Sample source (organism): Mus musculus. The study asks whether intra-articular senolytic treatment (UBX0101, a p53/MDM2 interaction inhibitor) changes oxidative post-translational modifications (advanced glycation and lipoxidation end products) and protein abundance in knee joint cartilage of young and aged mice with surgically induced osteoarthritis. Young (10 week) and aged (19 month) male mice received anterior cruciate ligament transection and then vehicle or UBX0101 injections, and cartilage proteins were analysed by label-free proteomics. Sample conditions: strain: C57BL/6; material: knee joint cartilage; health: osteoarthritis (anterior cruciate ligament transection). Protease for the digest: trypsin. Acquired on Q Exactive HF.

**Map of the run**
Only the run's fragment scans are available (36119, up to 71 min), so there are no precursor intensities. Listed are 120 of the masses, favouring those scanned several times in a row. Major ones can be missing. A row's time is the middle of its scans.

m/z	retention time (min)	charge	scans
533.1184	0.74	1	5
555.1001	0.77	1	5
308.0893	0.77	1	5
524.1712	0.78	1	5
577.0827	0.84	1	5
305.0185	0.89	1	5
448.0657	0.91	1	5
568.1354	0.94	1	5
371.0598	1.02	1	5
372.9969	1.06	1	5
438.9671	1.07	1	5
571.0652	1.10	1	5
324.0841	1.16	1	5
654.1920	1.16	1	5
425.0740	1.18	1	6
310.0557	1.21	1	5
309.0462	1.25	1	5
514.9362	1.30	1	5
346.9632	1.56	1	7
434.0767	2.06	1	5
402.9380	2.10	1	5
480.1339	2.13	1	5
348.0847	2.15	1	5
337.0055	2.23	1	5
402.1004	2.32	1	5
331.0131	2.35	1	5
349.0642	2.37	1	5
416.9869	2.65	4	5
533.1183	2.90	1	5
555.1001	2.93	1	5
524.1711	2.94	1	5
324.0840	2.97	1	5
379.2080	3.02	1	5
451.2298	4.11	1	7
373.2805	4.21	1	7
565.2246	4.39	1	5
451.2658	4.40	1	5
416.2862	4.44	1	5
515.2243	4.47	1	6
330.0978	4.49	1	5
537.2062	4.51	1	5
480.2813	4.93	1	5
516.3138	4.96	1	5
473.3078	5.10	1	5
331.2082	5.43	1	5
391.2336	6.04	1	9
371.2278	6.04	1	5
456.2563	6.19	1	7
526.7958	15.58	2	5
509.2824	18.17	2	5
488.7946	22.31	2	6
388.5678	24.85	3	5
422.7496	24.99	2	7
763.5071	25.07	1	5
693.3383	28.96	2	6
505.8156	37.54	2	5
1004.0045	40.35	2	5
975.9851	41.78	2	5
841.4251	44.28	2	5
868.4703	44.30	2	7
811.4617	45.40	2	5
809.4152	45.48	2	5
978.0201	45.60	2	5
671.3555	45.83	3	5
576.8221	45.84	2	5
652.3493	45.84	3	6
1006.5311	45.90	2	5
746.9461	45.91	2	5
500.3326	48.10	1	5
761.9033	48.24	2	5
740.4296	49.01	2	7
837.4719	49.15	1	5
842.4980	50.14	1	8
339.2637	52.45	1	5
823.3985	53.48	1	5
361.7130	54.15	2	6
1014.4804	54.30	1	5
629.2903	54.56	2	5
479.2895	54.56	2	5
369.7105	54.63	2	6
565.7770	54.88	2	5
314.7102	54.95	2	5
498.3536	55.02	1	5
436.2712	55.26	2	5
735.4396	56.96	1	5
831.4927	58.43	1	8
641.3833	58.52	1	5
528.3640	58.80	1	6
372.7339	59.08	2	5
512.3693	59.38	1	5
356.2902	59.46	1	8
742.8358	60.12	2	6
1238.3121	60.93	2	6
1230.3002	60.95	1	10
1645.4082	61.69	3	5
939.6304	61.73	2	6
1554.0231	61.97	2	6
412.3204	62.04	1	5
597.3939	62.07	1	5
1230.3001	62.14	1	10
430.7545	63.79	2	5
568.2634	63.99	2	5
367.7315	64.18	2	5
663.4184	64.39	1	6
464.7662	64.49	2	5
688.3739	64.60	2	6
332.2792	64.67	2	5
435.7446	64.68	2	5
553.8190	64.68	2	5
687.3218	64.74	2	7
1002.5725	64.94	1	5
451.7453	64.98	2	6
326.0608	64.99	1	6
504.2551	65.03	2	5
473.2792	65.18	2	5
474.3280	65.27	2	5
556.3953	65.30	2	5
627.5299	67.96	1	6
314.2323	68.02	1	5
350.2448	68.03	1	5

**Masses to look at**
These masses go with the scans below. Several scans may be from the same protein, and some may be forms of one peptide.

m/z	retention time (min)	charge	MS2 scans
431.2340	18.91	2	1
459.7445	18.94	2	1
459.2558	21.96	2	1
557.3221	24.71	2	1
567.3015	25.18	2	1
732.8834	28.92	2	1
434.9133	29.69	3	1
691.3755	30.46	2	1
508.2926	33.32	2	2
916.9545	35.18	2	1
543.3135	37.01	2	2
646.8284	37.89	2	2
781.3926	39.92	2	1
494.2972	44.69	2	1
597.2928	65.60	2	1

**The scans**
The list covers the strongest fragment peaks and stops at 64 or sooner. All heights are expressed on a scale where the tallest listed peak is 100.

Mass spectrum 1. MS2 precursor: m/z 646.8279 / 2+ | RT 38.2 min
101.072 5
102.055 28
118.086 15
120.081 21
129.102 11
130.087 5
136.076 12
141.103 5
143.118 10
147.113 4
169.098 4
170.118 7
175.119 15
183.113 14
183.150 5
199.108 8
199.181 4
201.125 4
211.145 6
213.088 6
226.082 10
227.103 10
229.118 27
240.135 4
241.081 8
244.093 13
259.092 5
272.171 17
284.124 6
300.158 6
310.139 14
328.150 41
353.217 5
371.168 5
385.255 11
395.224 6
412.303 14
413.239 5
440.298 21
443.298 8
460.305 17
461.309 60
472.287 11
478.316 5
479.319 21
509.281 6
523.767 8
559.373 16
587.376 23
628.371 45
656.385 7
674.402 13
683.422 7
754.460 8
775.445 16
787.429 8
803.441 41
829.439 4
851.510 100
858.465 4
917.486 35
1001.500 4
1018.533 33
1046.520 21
Leading candidate: RIGIFSENEEV, very strong, 99%
Protein: Sarcoplasmic/endoplasmic reticulum calcium ATPase 1 (Atp2a1, Q8R429)
Assignments:
m/z 803.44: b7
m/z 917.49: b8
m/z 1018.53: a9
m/z 102.06: Imm-E
m/z 229.12: y2-H2O
m/z 1046.52: b9
m/z 120.08: Imm-F
m/z 440.30: b4
m/z 775.45: a7
m/z 118.09: y1
m/z 412.30: a4
m/z 674.40: b6
m/z 523.77: b9++
m/z 656.39: b6-H2O

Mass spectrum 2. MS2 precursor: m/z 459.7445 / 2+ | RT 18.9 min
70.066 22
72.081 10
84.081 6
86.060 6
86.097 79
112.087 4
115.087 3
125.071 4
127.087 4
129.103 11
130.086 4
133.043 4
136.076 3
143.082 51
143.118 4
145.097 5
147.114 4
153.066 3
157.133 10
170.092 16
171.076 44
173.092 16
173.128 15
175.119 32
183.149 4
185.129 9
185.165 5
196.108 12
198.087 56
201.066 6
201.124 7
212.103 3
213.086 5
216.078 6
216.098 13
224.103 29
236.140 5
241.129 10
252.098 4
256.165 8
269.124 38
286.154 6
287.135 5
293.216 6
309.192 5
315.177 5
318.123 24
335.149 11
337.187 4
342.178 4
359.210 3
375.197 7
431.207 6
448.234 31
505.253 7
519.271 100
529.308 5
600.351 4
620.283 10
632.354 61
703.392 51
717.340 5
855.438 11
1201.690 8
Leading candidate: [+57.0215]-GTAIAIC[+57.0215]R, moderate, 70%; other, very weak, 30%
Protein: Sarcoplasmic/endoplasmic reticulum calcium ATPase 1 (Atp2a1, Q8R429), if the peptide is right
Assignments:
m/z 519.27: y4
m/z 86.10: Imm-L/I
m/z 632.35: y5
m/z 198.09: b2-H2O
m/z 703.39: y6
m/z 269.12: b3-H2O
m/z 175.12: y1
m/z 448.23: y3
m/z 318.12: y2-NH3
m/z 173.09: int(TA)
m/z 216.10: b2
m/z 335.15: y2
m/z 157.13: int(AI-CO)
m/z 185.13: int(AI)
m/z 256.17: int(AIA)
m/z 431.21: y3-NH3
m/z 145.10: int(TA-CO)
m/z 287.14: b3
m/z 133.04: Imm-C(cam)
m/z 112.09: Imm-R-NH3

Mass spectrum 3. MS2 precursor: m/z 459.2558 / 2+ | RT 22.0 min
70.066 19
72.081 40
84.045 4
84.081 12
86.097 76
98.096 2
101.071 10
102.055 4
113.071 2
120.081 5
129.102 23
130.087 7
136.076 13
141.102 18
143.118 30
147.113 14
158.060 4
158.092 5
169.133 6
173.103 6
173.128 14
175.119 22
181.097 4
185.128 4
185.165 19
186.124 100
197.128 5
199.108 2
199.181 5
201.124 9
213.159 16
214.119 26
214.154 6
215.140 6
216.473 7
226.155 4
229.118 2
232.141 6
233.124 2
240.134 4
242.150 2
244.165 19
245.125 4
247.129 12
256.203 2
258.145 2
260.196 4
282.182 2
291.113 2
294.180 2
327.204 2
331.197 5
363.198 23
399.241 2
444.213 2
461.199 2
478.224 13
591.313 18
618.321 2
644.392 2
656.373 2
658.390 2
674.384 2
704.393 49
Leading candidate: [+43.0058]-GILIDTSR, strong, 85%; other, very weak, 15%
Protein: Beta-hexosaminidase subunit beta (Hexb, P20060)
Assignments:
m/z 186.12: a2
m/z 86.10: Imm-L/I
m/z 704.39: y6
m/z 214.12: b2
m/z 363.20: y3
m/z 175.12: y1
m/z 591.31: y5
m/z 478.22: y4
m/z 201.12: int(ID-CO)
m/z 158.09: y1-NH3
m/z 245.13: y2-NH3
m/z 327.20: b3
m/z 461.20: y4-NH3
m/z 229.12: int(ID)
m/z 656.37: b6

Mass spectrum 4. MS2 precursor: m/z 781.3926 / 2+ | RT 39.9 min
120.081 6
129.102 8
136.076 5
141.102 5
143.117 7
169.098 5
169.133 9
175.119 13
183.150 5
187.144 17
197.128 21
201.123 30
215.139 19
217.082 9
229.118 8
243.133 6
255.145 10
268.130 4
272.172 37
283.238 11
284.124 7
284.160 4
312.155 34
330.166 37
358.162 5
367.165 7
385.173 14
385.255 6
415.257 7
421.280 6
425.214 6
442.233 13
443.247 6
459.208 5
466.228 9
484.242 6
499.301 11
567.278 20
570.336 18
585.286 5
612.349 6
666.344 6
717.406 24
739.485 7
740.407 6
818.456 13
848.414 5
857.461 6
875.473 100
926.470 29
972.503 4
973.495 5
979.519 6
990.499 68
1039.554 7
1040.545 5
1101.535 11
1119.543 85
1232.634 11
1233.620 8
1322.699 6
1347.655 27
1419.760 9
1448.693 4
Leading candidate: ITDIEN[+0.9840]GTFANIPR, very strong, 99%
Protein: Asporin (Aspn, Q99MQ4)
Assignments:
m/z 875.47: y8
m/z 1119.54: y10
m/z 990.50: y9
m/z 330.17: b3
m/z 272.17: y2
m/z 312.16: b3-H2O
m/z 201.12: int(DI-CO)
m/z 1347.66: y12
m/z 717.41: y6
m/z 197.13: b2-H2O
m/z 215.14: b2
m/z 570.34: y5
m/z 187.14: a2
m/z 818.46: y7
m/z 175.12: y1
m/z 1232.63: y11
m/z 499.30: y4
m/z 1101.54: y10-H2O
m/z 255.15: y2-NH3
m/z 217.08: int(TD)
m/z 229.12: int(DI)
m/z 415.26: a4
m/z 857.46: y8-H2O
m/z 443.25: b4
m/z 243.13: int(IE)
m/z 120.08: Imm-F
m/z 385.26: y3
m/z 459.21: int(TDIE)
m/z 358.16: int(DIE)
m/z 1448.69: y13

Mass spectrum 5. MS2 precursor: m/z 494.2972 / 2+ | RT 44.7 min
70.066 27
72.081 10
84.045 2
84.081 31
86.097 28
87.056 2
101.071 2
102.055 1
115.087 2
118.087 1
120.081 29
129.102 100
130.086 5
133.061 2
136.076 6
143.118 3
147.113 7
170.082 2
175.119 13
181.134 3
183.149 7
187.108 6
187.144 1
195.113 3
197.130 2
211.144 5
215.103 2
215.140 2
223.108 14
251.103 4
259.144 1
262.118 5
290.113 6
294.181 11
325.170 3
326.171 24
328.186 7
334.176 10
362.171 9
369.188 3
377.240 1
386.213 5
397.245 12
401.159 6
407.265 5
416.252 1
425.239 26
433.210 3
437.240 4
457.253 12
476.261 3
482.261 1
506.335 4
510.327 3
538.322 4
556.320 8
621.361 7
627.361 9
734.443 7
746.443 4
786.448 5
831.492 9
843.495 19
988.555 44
Leading candidate: [+57.0215]-VPLDVIFK, moderate, 75%; other, very weak, 25%
Protein: Lysosome-associated membrane glycoprotein 2 (Lamp2, P17047), if the peptide is right
Assignments:
m/z 129.10: a1
m/z 84.08: Imm-K-NH3
m/z 120.08: Imm-F
m/z 86.10: Imm-L/I
m/z 70.07: Imm-P
m/z 425.24: int(PLDV)
m/z 326.17: int(PLD)
m/z 294.18: y2
m/z 72.08: Imm-V
m/z 831.49: y7
m/z 183.15: int(PL-CO)
m/z 621.36: y5
m/z 328.19: int(LDV)
m/z 147.11: y1
m/z 734.44: y6
m/z 187.11: int(DV-CO)
m/z 407.27: y3
m/z 130.09: y1-NH3
m/z 211.14: int(PL)
m/z 506.34: y4
m/z 538.32: int(PLDVI)
m/z 215.10: int(DV)
m/z 482.26: b4
m/z 416.25: y7++

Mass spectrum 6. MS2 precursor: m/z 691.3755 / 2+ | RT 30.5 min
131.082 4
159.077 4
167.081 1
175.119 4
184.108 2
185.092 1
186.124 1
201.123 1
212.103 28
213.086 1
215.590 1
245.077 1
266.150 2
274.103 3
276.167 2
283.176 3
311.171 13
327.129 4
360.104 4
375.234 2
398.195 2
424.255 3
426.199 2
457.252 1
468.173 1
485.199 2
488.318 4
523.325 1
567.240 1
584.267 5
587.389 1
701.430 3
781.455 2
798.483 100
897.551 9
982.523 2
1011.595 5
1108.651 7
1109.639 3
Leading candidate: SADPNVPNVIVTR, very strong, 99%
Protein: Rho GDP-dissociation inhibitor 1 (Arhgdia, Q99PT1)
Assignments:
m/z 798.48: y7
m/z 212.10: int(PN)
m/z 311.17: int(PNV)
m/z 897.55: y8
m/z 1108.65: y10
m/z 1011.60: y9
m/z 584.27: b6
m/z 159.08: b2
m/z 175.12: y1
m/z 488.32: y4
m/z 131.08: a2
m/z 327.13: int(DPN)
m/z 701.43: y6
m/z 274.10: b3
m/z 424.26: int(PNVI)
m/z 375.23: y3
m/z 781.46: y7-NH3
m/z 276.17: y2
m/z 184.11: int(PN-CO)
m/z 485.20: b5
m/z 426.20: int(DPNV)
m/z 567.24: b6-NH3
m/z 213.09: int(DP)
m/z 587.39: y5
m/z 523.33: int(PNVIV)
m/z 468.17: b5-NH3
m/z 201.12: int(VT)
m/z 185.09: int(DP-CO)

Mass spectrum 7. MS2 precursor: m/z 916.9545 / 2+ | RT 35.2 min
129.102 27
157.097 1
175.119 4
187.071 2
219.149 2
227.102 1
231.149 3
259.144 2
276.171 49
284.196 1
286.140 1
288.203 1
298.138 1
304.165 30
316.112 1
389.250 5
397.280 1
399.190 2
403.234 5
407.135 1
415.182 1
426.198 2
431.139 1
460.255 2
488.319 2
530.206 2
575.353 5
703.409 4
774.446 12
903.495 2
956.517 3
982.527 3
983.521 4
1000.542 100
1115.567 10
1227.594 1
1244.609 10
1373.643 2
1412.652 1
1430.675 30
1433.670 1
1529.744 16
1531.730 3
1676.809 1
Leading candidate: [+57.0215]-VFVGEEDPEAQSVTLR, strong, 85%; other, very weak, 15%
Protein: Fermitin family homolog 3 (Fermt3, Q8K1B8)
Assignments:
m/z 1000.54: y9
m/z 276.17: a2
m/z 304.17: b2
m/z 1430.68: y13
m/z 129.10: a1
m/z 1529.74: y14
m/z 774.45: y7
m/z 1115.57: y10
m/z 1244.61: y11
m/z 575.35: y5
m/z 403.23: b3
m/z 389.25: y3
m/z 175.12: y1
m/z 983.52: y9-NH3
m/z 703.41: y6
m/z 982.53: y9-H2O
m/z 426.20: int(PEAQ)
m/z 1373.64: y12
m/z 187.07: int(GE)
m/z 460.26: b4
m/z 903.50: y8
m/z 488.32: y4
m/z 431.14: int(GEED)
m/z 1676.81: y15
m/z 227.10: int(PE)
m/z 298.14: int(PEA)
m/z 286.14: int(VGE)
m/z 288.20: y2
m/z 316.11: int(GEE)
m/z 1227.59: y11-NH3
m/z 415.18: int(VGEE)
m/z 1412.65: y13-H2O
m/z 157.10: b1

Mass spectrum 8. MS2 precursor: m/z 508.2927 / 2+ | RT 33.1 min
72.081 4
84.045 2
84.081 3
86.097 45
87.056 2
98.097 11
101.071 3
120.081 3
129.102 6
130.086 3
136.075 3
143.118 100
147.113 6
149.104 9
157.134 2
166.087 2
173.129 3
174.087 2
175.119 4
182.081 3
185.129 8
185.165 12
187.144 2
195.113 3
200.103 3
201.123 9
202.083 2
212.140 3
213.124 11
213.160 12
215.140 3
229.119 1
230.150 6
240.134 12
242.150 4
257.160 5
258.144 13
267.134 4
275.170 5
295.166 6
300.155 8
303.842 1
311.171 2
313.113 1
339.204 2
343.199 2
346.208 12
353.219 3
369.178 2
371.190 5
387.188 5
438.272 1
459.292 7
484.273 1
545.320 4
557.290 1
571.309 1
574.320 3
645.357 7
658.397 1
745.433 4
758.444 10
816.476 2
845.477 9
Leading candidate: [+57.0215]-ISLADIAQK, strong, 90%
Protein: 26S proteasome non-ATPase regulatory subunit 3 (Psmd3, P14685)
Assignments:
m/z 143.12: a1
m/z 86.10: Imm-L/I
m/z 258.14: b2
m/z 346.21: y3
m/z 240.13: b2-H2O
m/z 758.44: y7
m/z 845.48: y8
m/z 201.12: int(SL)
m/z 185.13: int(LA)
m/z 300.16: int(LAD)
m/z 645.36: y6
m/z 459.29: y4
m/z 230.15: y4++
m/z 129.10: y1-H2O
m/z 147.11: y1
m/z 275.17: y2
m/z 257.16: y2-H2O
m/z 371.19: int(ADIA)
m/z 387.19: int(SLAD)
m/z 574.32: y5
m/z 101.07: Imm-Q
m/z 84.08: Imm-K-NH3
m/z 353.22: b3-H2O
m/z 173.13: int(SL-CO)
m/z 200.10: int(AQ)
m/z 130.09: y1-NH3
m/z 84.05: Imm-Q-NH3
m/z 157.13: int(LA-CO)
m/z 557.29: b5
m/z 229.12: int(DI)

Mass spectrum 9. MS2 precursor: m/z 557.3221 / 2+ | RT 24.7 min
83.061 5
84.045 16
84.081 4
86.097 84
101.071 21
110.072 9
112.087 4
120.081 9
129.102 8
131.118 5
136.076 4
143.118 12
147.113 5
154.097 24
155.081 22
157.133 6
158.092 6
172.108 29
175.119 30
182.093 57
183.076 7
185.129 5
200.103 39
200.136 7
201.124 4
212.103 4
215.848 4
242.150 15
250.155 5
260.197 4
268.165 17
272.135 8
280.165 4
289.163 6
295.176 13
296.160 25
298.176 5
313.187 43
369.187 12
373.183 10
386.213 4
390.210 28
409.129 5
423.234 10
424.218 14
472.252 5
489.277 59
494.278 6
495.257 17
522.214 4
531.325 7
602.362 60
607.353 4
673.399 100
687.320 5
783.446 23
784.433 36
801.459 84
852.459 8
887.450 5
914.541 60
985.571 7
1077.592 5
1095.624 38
Leading candidate: [+57.0215]-ALAQALKEGR, very weak, 30%; other, moderate, 70%
Protein: C-terminal-binding protein 1 (Ctbp1, O88712) (or a close relative), if the peptide is right
Assignments:
m/z 673.40: y6
m/z 801.46: y7
m/z 86.10: Imm-L/I
m/z 602.36: y5
m/z 489.28: y4
m/z 313.19: b3
m/z 200.10: int(AQ)
m/z 784.43: y7-NH3
m/z 175.12: y1
m/z 172.11: int(AQ-CO)
m/z 783.45: y7-H2O
m/z 101.07: a1
m/z 495.26: b5-NH3
m/z 84.05: Imm-E-H2O
m/z 242.15: b2
m/z 424.22: b4-NH3
m/z 295.18: b3-H2O
m/z 423.23: b4-H2O
m/z 985.57: y9
m/z 157.13: int(LA-CO)
m/z 158.09: y1-NH3
m/z 472.25: y4-NH3
m/z 185.13: int(LA)
m/z 84.08: Imm-K-NH3
m/z 112.09: Imm-R-NH3
m/z 607.35: b6-H2O

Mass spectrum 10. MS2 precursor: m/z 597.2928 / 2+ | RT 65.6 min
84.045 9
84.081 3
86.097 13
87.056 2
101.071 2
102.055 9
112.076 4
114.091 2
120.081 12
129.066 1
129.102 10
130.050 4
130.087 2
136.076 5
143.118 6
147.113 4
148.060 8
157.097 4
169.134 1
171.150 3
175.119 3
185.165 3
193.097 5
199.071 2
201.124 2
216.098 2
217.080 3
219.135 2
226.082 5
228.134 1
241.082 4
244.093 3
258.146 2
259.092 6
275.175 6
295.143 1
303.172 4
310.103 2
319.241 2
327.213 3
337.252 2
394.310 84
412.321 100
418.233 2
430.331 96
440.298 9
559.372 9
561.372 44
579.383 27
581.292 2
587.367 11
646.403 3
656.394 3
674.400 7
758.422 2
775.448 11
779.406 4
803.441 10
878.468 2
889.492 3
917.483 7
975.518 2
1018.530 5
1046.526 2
Compared with scan 1, this peptide measures about 99.07 Da lighter. Recurring here: that scan's b4, b6, b7, b8 and b9.
Leading candidate: RIGIFSENEE, strong, 95%
Protein: Sarcoplasmic/endoplasmic reticulum calcium ATPase 1 (Atp2a1, Q8R429)
Assignments:
m/z 86.10: Imm-L/I
m/z 120.08: Imm-F
m/z 775.45: a7
m/z 587.37: b5
m/z 803.44: b7
m/z 440.30: b4
m/z 84.05: Imm-E-H2O
m/z 102.06: Imm-E
m/z 559.37: a5
m/z 148.06: y1
m/z 917.48: b8
m/z 674.40: b6
m/z 259.09: y2-H2O
m/z 1018.53: a9
m/z 130.05: y1-H2O
m/z 646.40: a6
m/z 889.49: a8
m/z 656.39: b6-H2O
m/z 327.21: b3
m/z 87.06: Imm-N
m/z 1046.53: b9

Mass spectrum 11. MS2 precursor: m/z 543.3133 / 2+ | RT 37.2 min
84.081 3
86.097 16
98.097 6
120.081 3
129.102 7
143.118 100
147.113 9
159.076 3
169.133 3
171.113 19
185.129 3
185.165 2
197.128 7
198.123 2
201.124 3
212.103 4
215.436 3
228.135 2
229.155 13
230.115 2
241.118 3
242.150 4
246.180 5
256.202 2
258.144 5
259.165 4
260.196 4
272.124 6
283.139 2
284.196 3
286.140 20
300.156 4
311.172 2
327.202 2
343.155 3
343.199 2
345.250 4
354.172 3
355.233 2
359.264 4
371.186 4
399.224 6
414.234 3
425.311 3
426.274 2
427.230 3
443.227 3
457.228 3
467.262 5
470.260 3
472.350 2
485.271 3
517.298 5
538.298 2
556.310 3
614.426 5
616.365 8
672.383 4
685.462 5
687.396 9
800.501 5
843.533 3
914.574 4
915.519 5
Leading candidate: [+57.0215]-IDLAVGDVVK, strong, 90%
Protein: Fermitin family homolog 3 (Fermt3, Q8K1B8)
Assignments:
m/z 143.12: a1
m/z 286.14: b2
m/z 171.11: b1
m/z 86.10: Imm-L/I
m/z 229.16: y2-NH3
m/z 147.11: y1
m/z 616.37: y6
m/z 129.10: y1-H2O
m/z 272.12: int(VGD)
m/z 399.22: b3
m/z 258.14: a2
m/z 517.30: y5
m/z 915.52: y9
m/z 246.18: y2
m/z 300.16: int(DLA)
m/z 345.25: y3
m/z 84.08: Imm-K-NH3
m/z 470.26: b4
m/z 284.20: int(LAV)
m/z 185.13: int(LA)
m/z 228.14: int(AVG)

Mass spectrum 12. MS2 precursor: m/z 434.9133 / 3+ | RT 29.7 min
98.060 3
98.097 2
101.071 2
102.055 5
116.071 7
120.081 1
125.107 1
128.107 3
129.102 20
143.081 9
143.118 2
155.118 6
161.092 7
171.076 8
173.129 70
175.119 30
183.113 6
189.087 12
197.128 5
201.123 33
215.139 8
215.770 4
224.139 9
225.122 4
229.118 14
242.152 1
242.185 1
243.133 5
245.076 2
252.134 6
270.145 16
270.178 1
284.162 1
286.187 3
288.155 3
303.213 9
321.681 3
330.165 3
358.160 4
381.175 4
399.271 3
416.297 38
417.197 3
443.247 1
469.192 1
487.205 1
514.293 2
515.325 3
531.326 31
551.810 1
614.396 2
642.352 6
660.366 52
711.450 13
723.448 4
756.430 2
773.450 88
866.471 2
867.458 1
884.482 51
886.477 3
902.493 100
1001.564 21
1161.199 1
Leading candidate: ISTVELEDLKR, very strong, 99%
Protein: Asporin (Aspn, Q99MQ4)
Assignments:
m/z 902.49: y7
m/z 773.45: y6
m/z 173.13: a2
m/z 660.37: y5
m/z 884.48: y7-H2O
m/z 416.30: y3
m/z 201.12: b2
m/z 531.33: y4
m/z 175.12: y1
m/z 1001.56: y8
m/z 270.15: int(STV-H2O)
m/z 229.12: int(VE)
m/z 189.09: int(ST)
m/z 303.21: y2
m/z 215.14: int(EL-CO)
m/z 171.08: int(ST-H2O)
m/z 161.09: int(ST-CO)
m/z 642.35: y5-H2O
m/z 183.11: b2-H2O
m/z 102.06: Imm-E
m/z 243.13: int(EL)
m/z 225.12: int(EL-H2O)
m/z 358.16: int(LED)
m/z 417.20: int(STVE)
m/z 321.68: y5-H2O++
m/z 288.16: int(STV)
m/z 399.27: y3-NH3
m/z 330.17: int(TVE)
m/z 286.19: y2-NH3
m/z 514.29: y4-NH3
m/z 245.08: int(ED)
m/z 756.43: y6-NH3
m/z 443.25: int(TVEL)
m/z 284.16: b3-H2O
m/z 242.19: int(LK)
m/z 551.81: y9++
m/z 487.21: int(ELED)

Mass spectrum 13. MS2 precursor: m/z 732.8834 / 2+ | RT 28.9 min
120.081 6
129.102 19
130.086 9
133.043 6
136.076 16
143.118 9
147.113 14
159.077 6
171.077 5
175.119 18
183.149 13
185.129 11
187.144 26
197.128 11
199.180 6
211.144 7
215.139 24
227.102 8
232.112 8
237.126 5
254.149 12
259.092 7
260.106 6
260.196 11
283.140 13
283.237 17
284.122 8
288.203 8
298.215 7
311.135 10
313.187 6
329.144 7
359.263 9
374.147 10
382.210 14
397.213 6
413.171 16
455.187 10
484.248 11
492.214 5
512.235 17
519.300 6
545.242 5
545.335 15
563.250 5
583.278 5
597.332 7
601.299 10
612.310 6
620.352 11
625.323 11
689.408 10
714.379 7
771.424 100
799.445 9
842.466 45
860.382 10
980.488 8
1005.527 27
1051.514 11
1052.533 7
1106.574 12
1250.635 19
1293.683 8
Leading candidate: ITGSTYAPEGEVLK, very strong, 99%
Protein: Sarcoplasmic/endoplasmic reticulum calcium ATPase 1 (Atp2a1, Q8R429)
Assignments:
m/z 771.42: y7
m/z 842.47: y8
m/z 1005.53: y9
m/z 187.14: a2
m/z 215.14: b2
m/z 1250.64: y12
m/z 129.10: y1-H2O
m/z 512.24: int(PEGEV)
m/z 136.08: Imm-Y
m/z 545.34: y5
m/z 147.11: y1
m/z 254.15: b3-H2O
m/z 1106.57: y10
m/z 625.32: int(PEGEVL)
m/z 197.13: b2-H2O
m/z 260.20: y2
m/z 359.26: y3
m/z 130.09: y1-NH3
m/z 227.10: int(PE)
m/z 284.12: int(PEG)
m/z 159.08: int(TG)

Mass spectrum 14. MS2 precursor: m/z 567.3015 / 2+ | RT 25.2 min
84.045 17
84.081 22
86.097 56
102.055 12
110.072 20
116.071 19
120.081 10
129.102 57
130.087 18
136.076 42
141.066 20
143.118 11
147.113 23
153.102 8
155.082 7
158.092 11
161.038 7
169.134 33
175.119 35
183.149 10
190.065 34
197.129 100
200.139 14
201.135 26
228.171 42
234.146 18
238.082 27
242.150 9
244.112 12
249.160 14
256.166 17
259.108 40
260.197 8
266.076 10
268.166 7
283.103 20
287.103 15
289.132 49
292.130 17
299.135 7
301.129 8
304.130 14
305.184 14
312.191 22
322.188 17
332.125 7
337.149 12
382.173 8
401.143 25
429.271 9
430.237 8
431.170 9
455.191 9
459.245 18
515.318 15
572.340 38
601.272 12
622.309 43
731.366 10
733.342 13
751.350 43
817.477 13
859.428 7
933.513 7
Leading candidate: [+57.0215]-C[+57.0215]VNTTLQIK, very weak, 35%; other, moderate, 65%
Protein: Adenylyl cyclase-associated protein 1 (Cap1, P40124), if the peptide is right
Assignments:
m/z 129.10: y1-H2O
m/z 86.10: Imm-L/I
m/z 289.13: a2
m/z 190.07: a1
m/z 147.11: y1
m/z 84.08: Imm-K-NH3
m/z 130.09: y1-NH3
m/z 84.05: Imm-Q-NH3
m/z 817.48: y7
m/z 431.17: b3
m/z 260.20: y2

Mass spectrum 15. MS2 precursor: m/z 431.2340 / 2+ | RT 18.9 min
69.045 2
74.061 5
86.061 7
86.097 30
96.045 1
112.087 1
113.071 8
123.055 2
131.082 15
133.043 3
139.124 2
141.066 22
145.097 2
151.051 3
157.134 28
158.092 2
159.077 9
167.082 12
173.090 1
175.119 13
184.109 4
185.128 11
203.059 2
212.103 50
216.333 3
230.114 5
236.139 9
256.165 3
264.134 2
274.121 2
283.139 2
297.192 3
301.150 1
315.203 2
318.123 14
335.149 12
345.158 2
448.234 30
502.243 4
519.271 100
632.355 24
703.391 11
Leading candidate: GTAIAIC[+57.0215]R, very strong, 99%
Protein: Sarcoplasmic/endoplasmic reticulum calcium ATPase 1 (Atp2a1, Q8R429)
Assignments:
m/z 519.27: y4
m/z 212.10: b3-H2O
m/z 86.10: Imm-L/I
m/z 448.23: y3
m/z 157.13: int(AI-CO)
m/z 632.36: y5
m/z 141.07: b2-H2O
m/z 131.08: a2
m/z 318.12: y2-NH3
m/z 175.12: y1
m/z 335.15: y2
m/z 703.39: y6
m/z 185.13: int(AI)
m/z 159.08: b2
m/z 230.11: b3
m/z 74.06: Imm-T
m/z 502.24: y4-NH3
m/z 256.17: int(AIA)
m/z 133.04: Imm-C(cam)
m/z 345.16: int(AIC[+57.0215])
m/z 274.12: int(IC[+57.0215])
m/z 158.09: y1-NH3
m/z 145.10: int(TA-CO)
m/z 112.09: Imm-R-NH3
m/z 173.09: int(TA)

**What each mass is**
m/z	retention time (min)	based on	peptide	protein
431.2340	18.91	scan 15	GTAIAIC[+57.0215]R	Atp2a1
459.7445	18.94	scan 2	[+57.0215]-GTAIAIC[+57.0215]R (uncertain)	Atp2a1, if the peptide is right
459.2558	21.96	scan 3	[+43.0058]-GILIDTSR	Hexb
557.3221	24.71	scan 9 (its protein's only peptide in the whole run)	[+57.0215]-ALAQALKEGR (only a guess)	Ctbp1 (or a close relative), if the peptide is right (rests on one peptide)
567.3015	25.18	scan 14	[+57.0215]-C[+57.0215]VNTTLQIK (only a guess)	Cap1, if the peptide is right
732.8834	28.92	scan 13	ITGSTYAPEGEVLK	Atp2a1
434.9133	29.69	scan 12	ISTVELEDLKR	Aspn
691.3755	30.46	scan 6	SADPNVPNVIVTR	Arhgdia
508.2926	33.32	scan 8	[+57.0215]-ISLADIAQK	Psmd3
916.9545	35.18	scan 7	[+57.0215]-VFVGEEDPEAQSVTLR	Fermt3
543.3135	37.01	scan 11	[+57.0215]-IDLAVGDVVK	Fermt3
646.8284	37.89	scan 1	RIGIFSENEEV	Atp2a1
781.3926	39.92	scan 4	ITDIEN[+0.9840]GTFANIPR	Aspn
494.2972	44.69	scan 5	[+57.0215]-VPLDVIFK (uncertain)	Lamp2, if the peptide is right
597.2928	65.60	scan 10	RIGIFSENEE	Atp2a1

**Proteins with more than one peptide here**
- Scans 1, 10, 13 and 15: 4 peptides of Sarcoplasmic/endoplasmic reticulum calcium ATPase 1 (Atp2a1, Q8R429). These scans cover residues 384-397 and 630-648 of its 994 residues. Scan 2 may belong here too.
- Scans 4 and 12: 2 peptides of Asporin (Aspn, Q99MQ4). These scans cover residues 246-256 and 270-283 of its 373 residues.
- Scans 7 and 11: 2 peptides of Fermitin family homolog 3 (Fermt3, Q8K1B8). These scans cover residues 20-35 and 579-588 of its 665 residues.